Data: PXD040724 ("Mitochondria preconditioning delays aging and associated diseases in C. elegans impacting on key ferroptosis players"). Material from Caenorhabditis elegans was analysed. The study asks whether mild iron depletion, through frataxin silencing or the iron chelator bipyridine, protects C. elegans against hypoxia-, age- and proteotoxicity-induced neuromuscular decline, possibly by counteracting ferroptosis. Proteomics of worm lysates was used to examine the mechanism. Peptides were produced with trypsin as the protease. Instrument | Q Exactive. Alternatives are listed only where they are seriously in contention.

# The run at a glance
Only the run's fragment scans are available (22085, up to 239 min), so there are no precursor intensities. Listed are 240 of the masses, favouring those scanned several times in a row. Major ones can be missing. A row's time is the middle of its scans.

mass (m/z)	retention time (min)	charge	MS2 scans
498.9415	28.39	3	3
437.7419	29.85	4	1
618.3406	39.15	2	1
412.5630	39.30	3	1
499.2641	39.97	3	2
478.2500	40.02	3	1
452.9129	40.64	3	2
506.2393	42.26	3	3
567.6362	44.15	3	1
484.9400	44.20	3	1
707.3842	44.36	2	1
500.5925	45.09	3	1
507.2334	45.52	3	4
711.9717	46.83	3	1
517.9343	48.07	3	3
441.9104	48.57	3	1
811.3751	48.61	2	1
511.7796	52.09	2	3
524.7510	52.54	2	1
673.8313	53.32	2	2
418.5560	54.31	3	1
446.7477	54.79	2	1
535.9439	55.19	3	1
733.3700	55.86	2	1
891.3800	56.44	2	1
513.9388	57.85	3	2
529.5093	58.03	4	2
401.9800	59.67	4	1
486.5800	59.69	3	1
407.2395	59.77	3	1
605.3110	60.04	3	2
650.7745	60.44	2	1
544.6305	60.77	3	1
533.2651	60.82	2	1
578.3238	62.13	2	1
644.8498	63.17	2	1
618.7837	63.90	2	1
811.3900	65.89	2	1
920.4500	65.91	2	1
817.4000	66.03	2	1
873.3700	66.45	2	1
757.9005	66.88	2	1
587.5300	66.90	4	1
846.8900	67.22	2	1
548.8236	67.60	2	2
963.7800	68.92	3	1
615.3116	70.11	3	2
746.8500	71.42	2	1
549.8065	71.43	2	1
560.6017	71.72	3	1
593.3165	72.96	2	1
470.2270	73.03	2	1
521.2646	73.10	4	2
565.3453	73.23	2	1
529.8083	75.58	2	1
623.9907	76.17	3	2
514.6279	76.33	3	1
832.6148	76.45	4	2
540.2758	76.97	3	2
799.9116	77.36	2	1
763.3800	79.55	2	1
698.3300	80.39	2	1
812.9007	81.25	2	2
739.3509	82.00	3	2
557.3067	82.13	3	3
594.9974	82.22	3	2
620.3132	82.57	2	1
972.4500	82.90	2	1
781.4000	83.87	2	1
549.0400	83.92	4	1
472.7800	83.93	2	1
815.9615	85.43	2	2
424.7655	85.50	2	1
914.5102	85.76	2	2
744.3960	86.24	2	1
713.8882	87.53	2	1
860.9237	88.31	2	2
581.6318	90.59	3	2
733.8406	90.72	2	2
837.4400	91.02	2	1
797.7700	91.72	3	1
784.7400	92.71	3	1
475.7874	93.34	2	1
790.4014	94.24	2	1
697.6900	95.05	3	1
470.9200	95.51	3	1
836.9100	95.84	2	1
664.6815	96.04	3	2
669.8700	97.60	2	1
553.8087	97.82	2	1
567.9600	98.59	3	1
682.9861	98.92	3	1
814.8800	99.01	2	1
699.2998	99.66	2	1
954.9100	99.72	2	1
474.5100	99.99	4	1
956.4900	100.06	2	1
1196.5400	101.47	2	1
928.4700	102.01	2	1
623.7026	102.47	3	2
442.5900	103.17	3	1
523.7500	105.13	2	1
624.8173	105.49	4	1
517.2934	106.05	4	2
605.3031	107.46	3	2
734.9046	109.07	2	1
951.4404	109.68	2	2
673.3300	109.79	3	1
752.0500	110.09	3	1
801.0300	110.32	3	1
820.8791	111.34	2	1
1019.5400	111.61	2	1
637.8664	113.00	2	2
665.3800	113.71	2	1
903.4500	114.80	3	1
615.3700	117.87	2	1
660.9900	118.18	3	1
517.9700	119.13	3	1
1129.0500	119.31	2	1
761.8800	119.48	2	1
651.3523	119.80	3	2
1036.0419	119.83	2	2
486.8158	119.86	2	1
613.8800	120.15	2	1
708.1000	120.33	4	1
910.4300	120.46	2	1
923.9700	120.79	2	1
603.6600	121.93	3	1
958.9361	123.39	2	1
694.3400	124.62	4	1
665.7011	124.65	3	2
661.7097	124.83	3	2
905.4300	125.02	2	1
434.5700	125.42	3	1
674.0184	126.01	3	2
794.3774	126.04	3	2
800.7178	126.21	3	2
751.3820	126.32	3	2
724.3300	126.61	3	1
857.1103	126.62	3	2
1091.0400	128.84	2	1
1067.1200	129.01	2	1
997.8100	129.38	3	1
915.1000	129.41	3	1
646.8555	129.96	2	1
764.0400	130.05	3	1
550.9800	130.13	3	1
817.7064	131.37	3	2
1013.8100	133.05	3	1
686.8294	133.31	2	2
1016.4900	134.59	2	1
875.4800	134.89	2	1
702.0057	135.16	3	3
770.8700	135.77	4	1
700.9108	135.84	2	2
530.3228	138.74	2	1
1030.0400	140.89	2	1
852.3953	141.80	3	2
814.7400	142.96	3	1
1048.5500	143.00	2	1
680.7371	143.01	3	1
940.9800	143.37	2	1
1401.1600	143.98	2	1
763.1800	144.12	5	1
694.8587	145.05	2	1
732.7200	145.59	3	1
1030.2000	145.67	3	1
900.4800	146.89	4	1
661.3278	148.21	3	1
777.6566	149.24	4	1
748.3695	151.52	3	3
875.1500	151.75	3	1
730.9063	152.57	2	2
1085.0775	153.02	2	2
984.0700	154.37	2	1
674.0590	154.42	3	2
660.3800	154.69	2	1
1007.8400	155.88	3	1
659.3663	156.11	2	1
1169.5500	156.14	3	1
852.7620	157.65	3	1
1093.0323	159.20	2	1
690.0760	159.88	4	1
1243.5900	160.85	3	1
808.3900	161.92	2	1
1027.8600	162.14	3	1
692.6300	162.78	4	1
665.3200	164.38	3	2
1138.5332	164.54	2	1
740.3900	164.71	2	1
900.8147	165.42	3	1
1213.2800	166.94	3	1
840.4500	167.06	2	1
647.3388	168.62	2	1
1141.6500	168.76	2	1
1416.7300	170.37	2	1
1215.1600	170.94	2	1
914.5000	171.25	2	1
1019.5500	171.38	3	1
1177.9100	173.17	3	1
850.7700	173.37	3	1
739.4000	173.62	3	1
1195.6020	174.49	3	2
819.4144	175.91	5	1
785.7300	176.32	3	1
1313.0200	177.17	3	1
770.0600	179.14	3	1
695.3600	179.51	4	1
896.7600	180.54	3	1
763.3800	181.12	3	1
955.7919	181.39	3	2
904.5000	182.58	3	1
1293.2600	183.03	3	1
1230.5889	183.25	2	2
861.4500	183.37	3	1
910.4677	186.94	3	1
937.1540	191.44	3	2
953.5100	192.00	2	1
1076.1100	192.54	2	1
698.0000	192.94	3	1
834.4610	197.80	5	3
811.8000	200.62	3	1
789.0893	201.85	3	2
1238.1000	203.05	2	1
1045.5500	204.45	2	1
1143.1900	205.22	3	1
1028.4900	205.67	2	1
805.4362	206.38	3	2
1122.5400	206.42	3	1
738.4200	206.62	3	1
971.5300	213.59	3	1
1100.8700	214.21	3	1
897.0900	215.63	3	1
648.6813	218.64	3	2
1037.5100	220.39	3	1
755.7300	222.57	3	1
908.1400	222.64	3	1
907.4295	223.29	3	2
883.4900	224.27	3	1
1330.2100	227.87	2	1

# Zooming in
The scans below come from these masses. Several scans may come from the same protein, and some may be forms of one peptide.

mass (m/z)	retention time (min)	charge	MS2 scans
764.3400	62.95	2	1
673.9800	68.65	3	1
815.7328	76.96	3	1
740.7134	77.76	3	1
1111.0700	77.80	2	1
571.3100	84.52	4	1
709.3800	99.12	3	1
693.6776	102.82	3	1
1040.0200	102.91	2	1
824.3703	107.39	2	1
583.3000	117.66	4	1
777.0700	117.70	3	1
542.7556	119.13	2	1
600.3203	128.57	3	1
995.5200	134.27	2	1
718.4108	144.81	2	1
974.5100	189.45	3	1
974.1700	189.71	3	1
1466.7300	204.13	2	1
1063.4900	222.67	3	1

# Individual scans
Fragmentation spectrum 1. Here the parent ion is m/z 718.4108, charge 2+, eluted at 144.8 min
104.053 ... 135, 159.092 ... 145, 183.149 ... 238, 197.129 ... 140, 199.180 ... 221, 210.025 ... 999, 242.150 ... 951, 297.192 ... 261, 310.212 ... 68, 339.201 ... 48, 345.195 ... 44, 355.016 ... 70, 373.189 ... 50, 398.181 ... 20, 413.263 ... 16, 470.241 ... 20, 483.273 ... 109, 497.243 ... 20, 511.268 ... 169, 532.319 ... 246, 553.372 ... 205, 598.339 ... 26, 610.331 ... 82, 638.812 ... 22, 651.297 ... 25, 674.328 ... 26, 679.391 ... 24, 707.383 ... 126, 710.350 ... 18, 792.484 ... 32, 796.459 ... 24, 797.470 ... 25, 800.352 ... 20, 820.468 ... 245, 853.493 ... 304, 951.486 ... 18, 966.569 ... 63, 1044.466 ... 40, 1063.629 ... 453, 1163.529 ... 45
Fragment matches:
* 553.37 = y5
* 796.46 = y7
* 853.49 = y8
* 966.57 = y9
* 1063.63 = y10
* 532.32 = y10^2+
* 242.15 = b3
* 373.19 = b4
* 470.24 = b5
* 345.20 = a4
* 197.13 = PV internal
* 310.21 = PVI internal
* 398.18 = GGWP internal
* 511.27 = PIGGW internal
* 104.05 = imm M
* 159.09 = imm W
Leading candidate: AGLMPIGGWPVIPK
Confidence: 90%

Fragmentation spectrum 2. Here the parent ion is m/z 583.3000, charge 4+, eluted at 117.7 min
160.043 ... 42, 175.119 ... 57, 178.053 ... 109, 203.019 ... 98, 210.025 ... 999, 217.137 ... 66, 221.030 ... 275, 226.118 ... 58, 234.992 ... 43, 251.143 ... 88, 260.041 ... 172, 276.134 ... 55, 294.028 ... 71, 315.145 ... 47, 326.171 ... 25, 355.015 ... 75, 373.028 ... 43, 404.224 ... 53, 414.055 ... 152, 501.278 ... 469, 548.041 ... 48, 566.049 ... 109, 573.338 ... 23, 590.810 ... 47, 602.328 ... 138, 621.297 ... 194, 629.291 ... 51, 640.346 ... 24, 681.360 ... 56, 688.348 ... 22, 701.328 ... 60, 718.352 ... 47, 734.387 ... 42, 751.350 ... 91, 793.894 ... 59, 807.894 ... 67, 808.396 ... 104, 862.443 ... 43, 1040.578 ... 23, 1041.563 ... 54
Fragment matches:
* 175.12 = y1
* 404.22 = y3
* 501.28 = y4
* 251.14 = y4^2+
* 602.33 = y5
* 1040.58 = y9
* 751.35 = b12^2+
* 807.89 = b13^2+
* 217.14 = a2
* 326.17 = PDI internal
* 808.40 = b13^2+ isotope
Leading candidate: MIKFEIMQMHPDIITPQTR as its M+1 isotope
Confidence: 90%

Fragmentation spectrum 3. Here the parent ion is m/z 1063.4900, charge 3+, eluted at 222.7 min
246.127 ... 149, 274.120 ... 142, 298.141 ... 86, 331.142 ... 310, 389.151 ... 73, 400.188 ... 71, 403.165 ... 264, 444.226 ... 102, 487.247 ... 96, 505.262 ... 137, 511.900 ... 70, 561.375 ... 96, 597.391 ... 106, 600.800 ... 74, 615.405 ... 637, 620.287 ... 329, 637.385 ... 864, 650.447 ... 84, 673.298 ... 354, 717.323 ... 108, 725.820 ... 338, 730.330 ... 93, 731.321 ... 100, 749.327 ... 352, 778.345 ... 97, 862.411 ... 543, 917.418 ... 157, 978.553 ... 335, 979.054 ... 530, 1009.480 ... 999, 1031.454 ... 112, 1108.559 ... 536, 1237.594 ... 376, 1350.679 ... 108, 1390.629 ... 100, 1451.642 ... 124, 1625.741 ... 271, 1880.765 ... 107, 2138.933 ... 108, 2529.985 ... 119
Fragment matches:
* 505.26 = y4
* 620.29 = y5
* 749.33 = y6
* 862.41 = y7
* 1009.48 = y8
* 1108.56 = y9
* 1237.59 = y10
* 1350.68 = y11
* 1625.74 = y13
* 274.12 = b2
* 331.14 = b3
* 444.23 = b4
* 673.30 = b7
* 917.42 = b9
* 1031.45 = b10
* 487.25 = y4-18
* 731.32 = y6-18
* 246.13 = a2
* 389.15 = IDC(cam) internal
* 403.17 = C(cam)LE internal
Leading candidate: C(cam)IGIGGDPFNGTNFIDC(cam)LEVFLEDEQTK
Confidence: 99%

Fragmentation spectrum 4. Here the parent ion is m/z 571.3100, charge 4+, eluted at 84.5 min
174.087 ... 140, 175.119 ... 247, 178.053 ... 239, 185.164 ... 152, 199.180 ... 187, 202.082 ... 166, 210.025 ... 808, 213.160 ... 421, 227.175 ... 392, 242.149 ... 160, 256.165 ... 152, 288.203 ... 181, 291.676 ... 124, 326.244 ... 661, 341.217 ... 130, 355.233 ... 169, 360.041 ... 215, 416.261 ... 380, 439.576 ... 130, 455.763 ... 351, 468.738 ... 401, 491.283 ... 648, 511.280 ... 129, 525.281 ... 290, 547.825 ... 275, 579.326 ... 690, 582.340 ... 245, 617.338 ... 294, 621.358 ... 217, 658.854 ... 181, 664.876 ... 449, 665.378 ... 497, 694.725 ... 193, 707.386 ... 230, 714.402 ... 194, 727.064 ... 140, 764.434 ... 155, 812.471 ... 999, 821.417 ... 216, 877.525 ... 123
Fragment matches:
* 175.12 = y1
* 582.34 = y5
* 291.68 = y5^2+
* 455.76 = y9^2+
* 491.28 = y10^2+
* 547.83 = y11^2+
* 621.36 = y12^2+
* 664.88 = y13^2+
* 714.40 = y14^2+
* 812.47 = y16^2+
* 202.08 = b2
* 174.09 = a2
* 242.15 = IAG internal
* 341.22 = IAGV internal
* 665.38 = y13^2+ isotope
Leading candidate: NSGSNAKPVVSFIAGVTAPPGRR
Confidence: 90%

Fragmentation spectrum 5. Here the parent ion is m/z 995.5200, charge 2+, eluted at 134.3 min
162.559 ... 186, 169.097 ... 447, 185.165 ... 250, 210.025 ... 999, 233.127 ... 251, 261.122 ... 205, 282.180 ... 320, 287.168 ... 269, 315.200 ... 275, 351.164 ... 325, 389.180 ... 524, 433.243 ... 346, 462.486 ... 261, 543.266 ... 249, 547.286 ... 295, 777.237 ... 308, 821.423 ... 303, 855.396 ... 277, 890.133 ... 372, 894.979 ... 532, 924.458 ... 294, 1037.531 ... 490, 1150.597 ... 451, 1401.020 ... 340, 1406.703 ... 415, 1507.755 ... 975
Fragment matches:
* 433.24 = y4
* 547.29 = y5
* 924.46 = y8
* 1037.53 = y9
* 1150.60 = y10
* 1406.70 = y13
* 1507.76 = y14
* 894.98 = y17^2+
* 351.16 = b4-18
* 821.42 = b9-18
* 169.10 = AP internal
* 282.18 = PAL internal
Leading candidate: EAPALTGQALIDYVNSAQK as its M+1 isotope
Confidence: 90%

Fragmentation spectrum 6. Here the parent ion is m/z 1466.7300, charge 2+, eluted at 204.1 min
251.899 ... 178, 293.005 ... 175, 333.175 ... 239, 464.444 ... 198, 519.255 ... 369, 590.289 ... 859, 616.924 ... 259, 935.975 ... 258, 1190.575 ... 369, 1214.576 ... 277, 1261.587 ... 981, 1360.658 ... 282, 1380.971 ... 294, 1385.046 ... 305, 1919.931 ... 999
Fragment matches:
* 333.18 = y3
* 519.26 = y4
* 590.29 = y5
* 1261.59 = y11
* 1360.66 = y12
* 1919.93 = y16
Leading candidate: ILGWGVDNGTPYWLVANSWNVAWGEK
Confidence: 90%

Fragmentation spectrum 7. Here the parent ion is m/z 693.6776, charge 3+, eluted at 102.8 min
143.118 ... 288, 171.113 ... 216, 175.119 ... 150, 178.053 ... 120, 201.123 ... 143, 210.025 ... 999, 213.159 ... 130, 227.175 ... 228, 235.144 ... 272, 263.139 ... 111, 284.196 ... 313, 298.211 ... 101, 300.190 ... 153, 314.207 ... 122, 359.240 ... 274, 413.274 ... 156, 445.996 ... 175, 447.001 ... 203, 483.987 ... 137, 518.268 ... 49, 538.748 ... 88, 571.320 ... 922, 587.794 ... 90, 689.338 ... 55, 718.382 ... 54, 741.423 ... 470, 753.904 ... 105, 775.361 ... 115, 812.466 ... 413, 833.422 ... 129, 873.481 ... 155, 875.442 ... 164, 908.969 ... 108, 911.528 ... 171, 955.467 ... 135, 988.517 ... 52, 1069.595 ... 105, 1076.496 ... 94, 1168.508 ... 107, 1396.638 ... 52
Fragment matches:
* 175.12 = y1
* 359.24 = y3
* 571.32 = y5
* 741.42 = y7
* 812.47 = y8
* 911.53 = y9
* 1069.60 = y11
* 833.42 = y16^2+
* 171.11 = b2
* 1168.51 = b11
* 143.12 = a2
Leading candidate: GLNEC(cam)GIEHSAVAGIPDLAR
Confidence: 90%

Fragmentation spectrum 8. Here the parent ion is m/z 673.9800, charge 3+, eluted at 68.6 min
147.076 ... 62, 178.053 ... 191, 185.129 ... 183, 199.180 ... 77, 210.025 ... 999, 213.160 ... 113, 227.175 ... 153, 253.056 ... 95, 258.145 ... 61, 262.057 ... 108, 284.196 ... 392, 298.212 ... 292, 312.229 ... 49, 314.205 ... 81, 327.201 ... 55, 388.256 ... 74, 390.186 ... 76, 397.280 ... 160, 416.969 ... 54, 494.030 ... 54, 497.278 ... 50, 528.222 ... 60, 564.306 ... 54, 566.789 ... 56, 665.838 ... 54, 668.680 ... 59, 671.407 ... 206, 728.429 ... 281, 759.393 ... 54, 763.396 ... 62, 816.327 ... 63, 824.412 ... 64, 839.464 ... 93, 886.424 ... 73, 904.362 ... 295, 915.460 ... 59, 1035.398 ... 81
Fragment matches:
* 388.26 = y3
* 671.41 = y6
* 728.43 = y7
* 528.22 = b5
* 904.36 = b9
* 1035.40 = b10
* 258.15 = y2-17
* 327.20 = y6-18^2+
* 839.46 = y8-17
Leading candidate: AMTHSFGGDMEQGPSVIQK
Confidence: 90%

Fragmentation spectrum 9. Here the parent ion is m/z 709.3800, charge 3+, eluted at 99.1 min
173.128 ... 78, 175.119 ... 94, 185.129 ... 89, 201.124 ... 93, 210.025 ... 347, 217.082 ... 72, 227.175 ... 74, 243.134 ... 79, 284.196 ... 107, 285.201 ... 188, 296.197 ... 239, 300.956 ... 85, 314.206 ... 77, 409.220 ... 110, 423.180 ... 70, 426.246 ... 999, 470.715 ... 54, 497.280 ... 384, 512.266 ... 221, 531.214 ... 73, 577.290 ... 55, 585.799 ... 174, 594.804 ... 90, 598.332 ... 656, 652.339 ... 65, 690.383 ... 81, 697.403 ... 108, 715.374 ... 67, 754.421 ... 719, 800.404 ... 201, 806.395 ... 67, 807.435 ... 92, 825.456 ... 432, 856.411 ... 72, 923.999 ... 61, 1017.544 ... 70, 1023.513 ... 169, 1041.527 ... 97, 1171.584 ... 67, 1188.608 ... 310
Fragment matches:
* 175.12 = y1
* 426.25 = y4
* 497.28 = y5
* 598.33 = y6
* 697.40 = y7
* 754.42 = y8
* 825.46 = y9
* 531.21 = b6
* 1041.53 = b11
* 1188.61 = b12
* 594.80 = b12^2+
* 715.37 = b15^2+
* 409.22 = y4-17
* 1023.51 = b11-18
* 512.27 = b11-18^2+
* 1171.58 = b12-17
* 585.80 = b12-18^2+
* 173.13 = VT-28 internal
* 185.13 = IA internal
* 201.12 = VT internal
* 296.20 = PVV internal
Leading candidate: NSGSNAKPVVSFIAGVTAPPGR
Confidence: 90%

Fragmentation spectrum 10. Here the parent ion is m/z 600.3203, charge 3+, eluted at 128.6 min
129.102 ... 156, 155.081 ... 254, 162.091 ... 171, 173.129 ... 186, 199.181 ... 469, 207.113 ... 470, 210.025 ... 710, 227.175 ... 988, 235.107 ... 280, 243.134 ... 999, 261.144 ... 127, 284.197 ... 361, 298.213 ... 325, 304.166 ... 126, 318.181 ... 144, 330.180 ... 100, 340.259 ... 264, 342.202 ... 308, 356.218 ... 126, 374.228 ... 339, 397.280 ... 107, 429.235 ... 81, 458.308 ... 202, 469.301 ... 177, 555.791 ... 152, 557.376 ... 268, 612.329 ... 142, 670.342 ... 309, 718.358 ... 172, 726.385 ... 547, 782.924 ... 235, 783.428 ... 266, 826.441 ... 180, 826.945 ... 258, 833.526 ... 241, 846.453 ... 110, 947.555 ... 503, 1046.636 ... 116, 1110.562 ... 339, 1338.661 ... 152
Fragment matches:
* 718.36 = y6
* 846.45 = y7
* 1110.56 = y9
* 555.79 = y9^2+
* 612.33 = y10^2+
* 1338.66 = y11
* 726.39 = y12^2+
* 782.92 = y13^2+
* 826.44 = y14^2+
* 235.11 = b2
* 670.34 = b11^2+
* 129.10 = y1-18
* 330.18 = b3-18
* 207.11 = a2
* 342.20 = ILD internal
* 429.24 = SILD internal
* 783.43 = y13^2+ isotope
* 826.95 = y14^2+ isotope
Leading candidate: FSILDIYTKEELAEK
Confidence: 99%

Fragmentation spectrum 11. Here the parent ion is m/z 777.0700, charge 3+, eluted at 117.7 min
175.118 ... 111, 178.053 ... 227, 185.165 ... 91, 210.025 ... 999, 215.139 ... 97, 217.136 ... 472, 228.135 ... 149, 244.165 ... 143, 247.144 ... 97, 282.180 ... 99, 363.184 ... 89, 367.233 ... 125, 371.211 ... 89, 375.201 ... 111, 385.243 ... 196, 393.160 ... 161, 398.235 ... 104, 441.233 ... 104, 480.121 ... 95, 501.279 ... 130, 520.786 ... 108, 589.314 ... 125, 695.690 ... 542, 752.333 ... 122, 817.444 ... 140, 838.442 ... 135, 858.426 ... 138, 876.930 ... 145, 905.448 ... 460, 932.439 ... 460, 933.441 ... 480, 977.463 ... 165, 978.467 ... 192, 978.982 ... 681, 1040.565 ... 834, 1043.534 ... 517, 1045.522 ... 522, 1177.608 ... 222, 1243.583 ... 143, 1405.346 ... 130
Fragment matches:
* 175.12 = y1
* 501.28 = y4
* 1040.57 = y9
* 520.79 = y9^2+
* 1177.61 = y10
* 589.31 = y10^2+
* 905.45 = y15^2+
* 978.98 = y16^2+
* 695.69 = y17^3+
* 217.14 = a2
Leading candidate: MIKFEIMQMHPDIITPQTR
Confidence: 90%

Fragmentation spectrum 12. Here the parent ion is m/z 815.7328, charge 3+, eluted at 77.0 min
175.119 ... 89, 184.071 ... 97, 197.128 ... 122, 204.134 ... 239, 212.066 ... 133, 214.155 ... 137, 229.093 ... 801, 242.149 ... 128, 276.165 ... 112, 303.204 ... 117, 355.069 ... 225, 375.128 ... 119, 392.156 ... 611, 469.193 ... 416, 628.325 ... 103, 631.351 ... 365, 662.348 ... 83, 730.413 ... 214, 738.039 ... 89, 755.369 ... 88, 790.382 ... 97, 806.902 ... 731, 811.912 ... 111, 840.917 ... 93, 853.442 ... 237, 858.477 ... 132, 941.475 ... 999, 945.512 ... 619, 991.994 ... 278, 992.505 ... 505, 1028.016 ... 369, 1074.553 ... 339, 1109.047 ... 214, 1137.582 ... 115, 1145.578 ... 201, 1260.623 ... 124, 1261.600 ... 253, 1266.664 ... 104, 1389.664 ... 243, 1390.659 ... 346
Fragment matches:
* 204.13 = y2
* 303.20 = y3
* 853.44 = y9
* 1137.58 = y11
* 941.48 = y17^2+
* 991.99 = y18^2+
* 1109.05 = y20^2+
* 229.09 = b2
* 392.16 = b3
* 212.07 = b2-17
* 375.13 = b3-17
Leading candidate: NNYATPYLQDKHFGSTAYAVGK
Confidence: 90%

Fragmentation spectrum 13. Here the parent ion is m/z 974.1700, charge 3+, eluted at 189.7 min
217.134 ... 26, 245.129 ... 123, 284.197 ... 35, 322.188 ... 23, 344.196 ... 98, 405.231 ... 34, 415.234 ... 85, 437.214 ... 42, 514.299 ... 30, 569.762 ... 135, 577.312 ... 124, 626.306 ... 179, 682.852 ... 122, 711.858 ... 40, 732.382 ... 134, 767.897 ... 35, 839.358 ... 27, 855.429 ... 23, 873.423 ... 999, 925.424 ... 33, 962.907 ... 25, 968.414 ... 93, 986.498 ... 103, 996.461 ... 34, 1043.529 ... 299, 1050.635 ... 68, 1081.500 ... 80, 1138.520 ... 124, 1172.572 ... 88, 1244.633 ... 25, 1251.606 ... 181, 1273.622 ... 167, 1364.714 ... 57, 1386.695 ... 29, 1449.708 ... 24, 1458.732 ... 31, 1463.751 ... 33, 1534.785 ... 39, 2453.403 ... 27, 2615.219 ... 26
Fragment matches:
* 405.23 = y3
* 873.42 = y7
* 437.21 = y7^2+
* 986.50 = y8
* 1043.53 = y9
* 1172.57 = y10
* 1273.62 = y11
* 1386.70 = y12
* 322.19 = b3
* 839.36 = b8
* 968.41 = b9
* 1081.50 = b10
* 1138.52 = b11
* 569.76 = b11^2+
* 1251.61 = b12
* 626.31 = b12^2+
* 682.85 = b13^2+
* 1463.75 = b14
* 732.38 = b14^2+
* 1534.79 = b15
* 767.90 = b15^2+
* 284.20 = IGL internal
Leading candidate: AIHEAMDAEIGLIVAITEGIPQQDMVR
Confidence: 99%

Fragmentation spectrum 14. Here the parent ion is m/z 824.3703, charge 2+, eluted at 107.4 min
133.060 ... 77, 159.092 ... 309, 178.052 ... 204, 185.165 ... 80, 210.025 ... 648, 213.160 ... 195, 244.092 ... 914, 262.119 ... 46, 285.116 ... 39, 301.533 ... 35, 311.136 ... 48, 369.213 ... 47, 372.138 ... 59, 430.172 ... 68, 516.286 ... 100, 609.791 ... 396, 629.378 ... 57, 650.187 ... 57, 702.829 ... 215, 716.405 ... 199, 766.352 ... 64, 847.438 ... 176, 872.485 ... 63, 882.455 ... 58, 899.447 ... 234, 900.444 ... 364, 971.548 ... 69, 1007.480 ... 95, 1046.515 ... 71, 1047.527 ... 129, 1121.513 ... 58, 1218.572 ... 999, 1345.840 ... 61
Fragment matches:
* 516.29 = y4
* 629.38 = y5
* 716.41 = y6
* 847.44 = y7
* 1007.48 = y8
* 1121.51 = y9
* 1218.57 = y10
* 609.79 = y10^2+
* 702.83 = y11^2+
* 244.09 = b2
* 430.17 = b3
* 159.09 = imm W
Leading candidate: DQWPNC(cam)MSINNIR
Confidence: 99%

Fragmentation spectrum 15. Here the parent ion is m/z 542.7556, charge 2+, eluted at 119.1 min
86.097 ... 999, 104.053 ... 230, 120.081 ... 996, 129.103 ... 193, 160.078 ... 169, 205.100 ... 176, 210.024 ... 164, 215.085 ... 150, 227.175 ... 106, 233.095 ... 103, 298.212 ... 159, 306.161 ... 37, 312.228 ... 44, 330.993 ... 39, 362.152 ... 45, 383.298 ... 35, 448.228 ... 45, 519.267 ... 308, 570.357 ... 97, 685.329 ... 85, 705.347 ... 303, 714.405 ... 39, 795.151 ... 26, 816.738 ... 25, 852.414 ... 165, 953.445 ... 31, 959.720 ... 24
Fragment matches:
* 448.23 = y3
* 519.27 = y4
* 705.35 = y5
* 852.41 = y6
* 233.10 = b2
* 215.09 = b2-18
* 362.15 = b3-18
* 205.10 = a2
* 104.05 = imm M
* 120.08 = imm F
Leading candidate: MTFWASWR
Confidence: 99%

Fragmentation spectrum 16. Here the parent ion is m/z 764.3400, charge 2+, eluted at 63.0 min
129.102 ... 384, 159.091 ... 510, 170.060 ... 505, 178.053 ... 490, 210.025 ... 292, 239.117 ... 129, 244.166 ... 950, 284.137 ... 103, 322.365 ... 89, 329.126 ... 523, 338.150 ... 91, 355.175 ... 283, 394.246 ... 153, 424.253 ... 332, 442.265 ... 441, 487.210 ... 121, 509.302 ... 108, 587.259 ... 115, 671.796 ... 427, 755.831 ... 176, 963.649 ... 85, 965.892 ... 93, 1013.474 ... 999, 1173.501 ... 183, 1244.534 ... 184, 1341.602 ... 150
Fragment matches:
* 244.17 = y2
* 442.27 = y4
* 1013.47 = y9
* 1173.50 = y10
* 587.26 = y10^2+
* 1244.53 = y11
* 1341.60 = y12
* 284.14 = b2
* 355.18 = b3
* 129.10 = y1-18
* 424.25 = y4-18
* 755.83 = p-17^2+
* 329.13 = PAC(cam) internal
* 159.09 = imm W
Leading candidate: WPAC(cam)PEDTEPTPK
Confidence: 99%

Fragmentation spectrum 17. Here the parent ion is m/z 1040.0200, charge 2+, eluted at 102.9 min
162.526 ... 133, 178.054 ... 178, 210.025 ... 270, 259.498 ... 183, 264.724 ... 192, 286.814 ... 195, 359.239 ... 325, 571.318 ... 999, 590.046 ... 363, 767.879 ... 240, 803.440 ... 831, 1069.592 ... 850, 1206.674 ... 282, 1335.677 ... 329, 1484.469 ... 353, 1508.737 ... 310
Same neutral mass as scan 7, in a different charge state and at about the same time. Shared peaks include that scan's y3, y5 and y11.
Fragment matches:
* 359.24 = y3
* 571.32 = y5
* 1069.59 = y11
* 1206.67 = y12
* 1335.68 = y13
* 1508.74 = b15
Leading candidate: GLNEC(cam)GIEHSAVAGIPDLAR
Confidence: 90%

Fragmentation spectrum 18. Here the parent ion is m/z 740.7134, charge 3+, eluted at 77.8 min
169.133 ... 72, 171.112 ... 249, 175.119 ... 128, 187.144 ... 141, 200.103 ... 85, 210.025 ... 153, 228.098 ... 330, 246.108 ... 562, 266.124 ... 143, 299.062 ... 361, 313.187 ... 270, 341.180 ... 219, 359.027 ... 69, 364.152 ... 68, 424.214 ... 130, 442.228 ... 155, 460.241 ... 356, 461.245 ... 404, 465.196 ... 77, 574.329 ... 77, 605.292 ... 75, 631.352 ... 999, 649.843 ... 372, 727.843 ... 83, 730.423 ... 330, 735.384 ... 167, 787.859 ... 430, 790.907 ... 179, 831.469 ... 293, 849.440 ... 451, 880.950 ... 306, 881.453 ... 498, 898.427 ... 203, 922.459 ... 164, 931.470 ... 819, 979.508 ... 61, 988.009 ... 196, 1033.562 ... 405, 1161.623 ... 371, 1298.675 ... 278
Fragment matches:
* 175.12 = y1
* 461.25 = y4
* 574.33 = y5
* 631.35 = y6
* 730.42 = y7
* 831.47 = y8
* 1033.56 = y10
* 1161.62 = y11
* 1298.68 = y12
* 649.84 = y12^2+
* 880.95 = y16^2+
* 931.47 = y17^2+
* 988.01 = y18^2+
* 246.11 = b3
* 460.24 = b5
* 922.46 = b9
* 790.91 = y15-17^2+
* 979.51 = y18-17^2+
* 228.10 = b3-18
* 341.18 = b4-18
* 442.23 = b5-18
* 605.29 = b6-18
* 171.11 = AV internal
* 266.12 = HQ internal
* 364.15 = YEA internal
* 465.20 = TYEA internal
* 881.45 = y16^2+ isotope
Leading candidate: SGTLTYEAVHQTTTVGLGQTR
Confidence: 99%

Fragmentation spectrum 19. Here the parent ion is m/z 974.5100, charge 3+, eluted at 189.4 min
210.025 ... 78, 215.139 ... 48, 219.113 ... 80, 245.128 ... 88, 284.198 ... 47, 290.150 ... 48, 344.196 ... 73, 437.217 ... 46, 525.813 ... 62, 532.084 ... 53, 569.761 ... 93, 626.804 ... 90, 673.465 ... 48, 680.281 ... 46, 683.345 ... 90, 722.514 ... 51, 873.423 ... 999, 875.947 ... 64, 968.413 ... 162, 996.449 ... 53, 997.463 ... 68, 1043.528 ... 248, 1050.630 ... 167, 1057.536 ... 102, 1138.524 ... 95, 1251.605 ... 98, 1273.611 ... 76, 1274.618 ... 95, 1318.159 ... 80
Fragment matches:
* 873.42 = y7
* 437.22 = y7^2+
* 1043.53 = y9
* 1273.61 = y11
* 968.41 = b9
* 1138.52 = b11
* 569.76 = b11^2+
* 1251.61 = b12
* 215.14 = IT internal
* 284.20 = IGL internal
* 1274.62 = y11 isotope
Leading candidate: AIHEAMDAEIGLIVAITEGIPQQDMVR as its M+1 isotope
Confidence: 60%

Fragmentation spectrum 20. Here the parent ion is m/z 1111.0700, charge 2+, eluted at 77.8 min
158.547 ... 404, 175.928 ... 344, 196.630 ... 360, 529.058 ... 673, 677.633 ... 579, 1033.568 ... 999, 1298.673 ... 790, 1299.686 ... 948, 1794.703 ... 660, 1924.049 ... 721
Fragment matches:
* 1033.57 = y10
* 1298.67 = y12
* 1299.69 = y12 isotope
Leading candidate: SGTLTYEAVHQTTTVGLGQTR as its M+1 isotope
Confidence: 60%

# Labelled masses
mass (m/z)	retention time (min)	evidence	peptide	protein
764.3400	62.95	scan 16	WPAC(cam)PEDTEPTPK	cpr-5
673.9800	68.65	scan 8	AMTHSFGGDMEQGPSVIQK	Armadillo-type protein (H2KMK6)
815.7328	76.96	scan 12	NNYATPYLQDKHFGSTAYAVGK	cpr-5
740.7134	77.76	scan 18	SGTLTYEAVHQTTTVGLGQTR	sucl-2
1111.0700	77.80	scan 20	SGTLTYEAVHQTTTVGLGQTR as its M+1 isotope (uncertain)	sucl-2, if the peptide is right
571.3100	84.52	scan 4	NSGSNAKPVVSFIAGVTAPPGRR	sucl-2
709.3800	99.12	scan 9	NSGSNAKPVVSFIAGVTAPPGR	sucl-2
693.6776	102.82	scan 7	GLNEC(cam)GIEHSAVAGIPDLAR	cpr-5
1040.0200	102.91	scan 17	GLNEC(cam)GIEHSAVAGIPDLAR	cpr-5
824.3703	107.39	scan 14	DQWPNC(cam)MSINNIR	cpr-5
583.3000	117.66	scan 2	MIKFEIMQMHPDIITPQTR as its M+1 isotope	Armadillo-type protein (H2KMK6)
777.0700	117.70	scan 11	MIKFEIMQMHPDIITPQTR	Armadillo-type protein (H2KMK6)
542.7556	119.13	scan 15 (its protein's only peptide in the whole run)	MTFWASWR	mrps-14 (rests on one peptide)
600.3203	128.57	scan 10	FSILDIYTKEELAEK	Armadillo-type protein (H2KMK6)
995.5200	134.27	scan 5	EAPALTGQALIDYVNSAQK as its M+1 isotope	cpr-5
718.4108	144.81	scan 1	AGLMPIGGWPVIPK	Armadillo-type protein (H2KMK6)
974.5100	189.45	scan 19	AIHEAMDAEIGLIVAITEGIPQQDMVR as its M+1 isotope (uncertain)	sucl-2, if the peptide is right
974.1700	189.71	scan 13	AIHEAMDAEIGLIVAITEGIPQQDMVR	sucl-2
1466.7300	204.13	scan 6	ILGWGVDNGTPYWLVANSWNVAWGEK	cpr-5
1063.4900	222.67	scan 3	C(cam)IGIGGDPFNGTNFIDC(cam)LEVFLEDEQTK	sucl-2

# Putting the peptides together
- Scans 1, 2, 8, 10 and 11: 4 peptides of Armadillo-type protein (CELE_Y38E10A.22, H2KMK6). These scans cover residues 50-68, 283-301, 315-328 and 394-408 of its 428 residues.
- Scans 3, 4, 9, 13 and 18: 5 peptides of Succinate--CoA ligase [ADP/GDP-forming] subunit alpha, mitochondrial (sucl-2, O02642). These scans cover residues 107-133, 181-229 and 253-275 of its 321 residues. Scans 19 and 20 may belong here too.
- Scans 5, 6, 7, 12, 14, 16 and 17: 6 peptides of Cathepsin B-like cysteine proteinase 5 (cpr-5, P43509). These scans cover residues 23-41, 90-102, 200-212, 221-242, 290-315 and 323-342 of its 344 residues.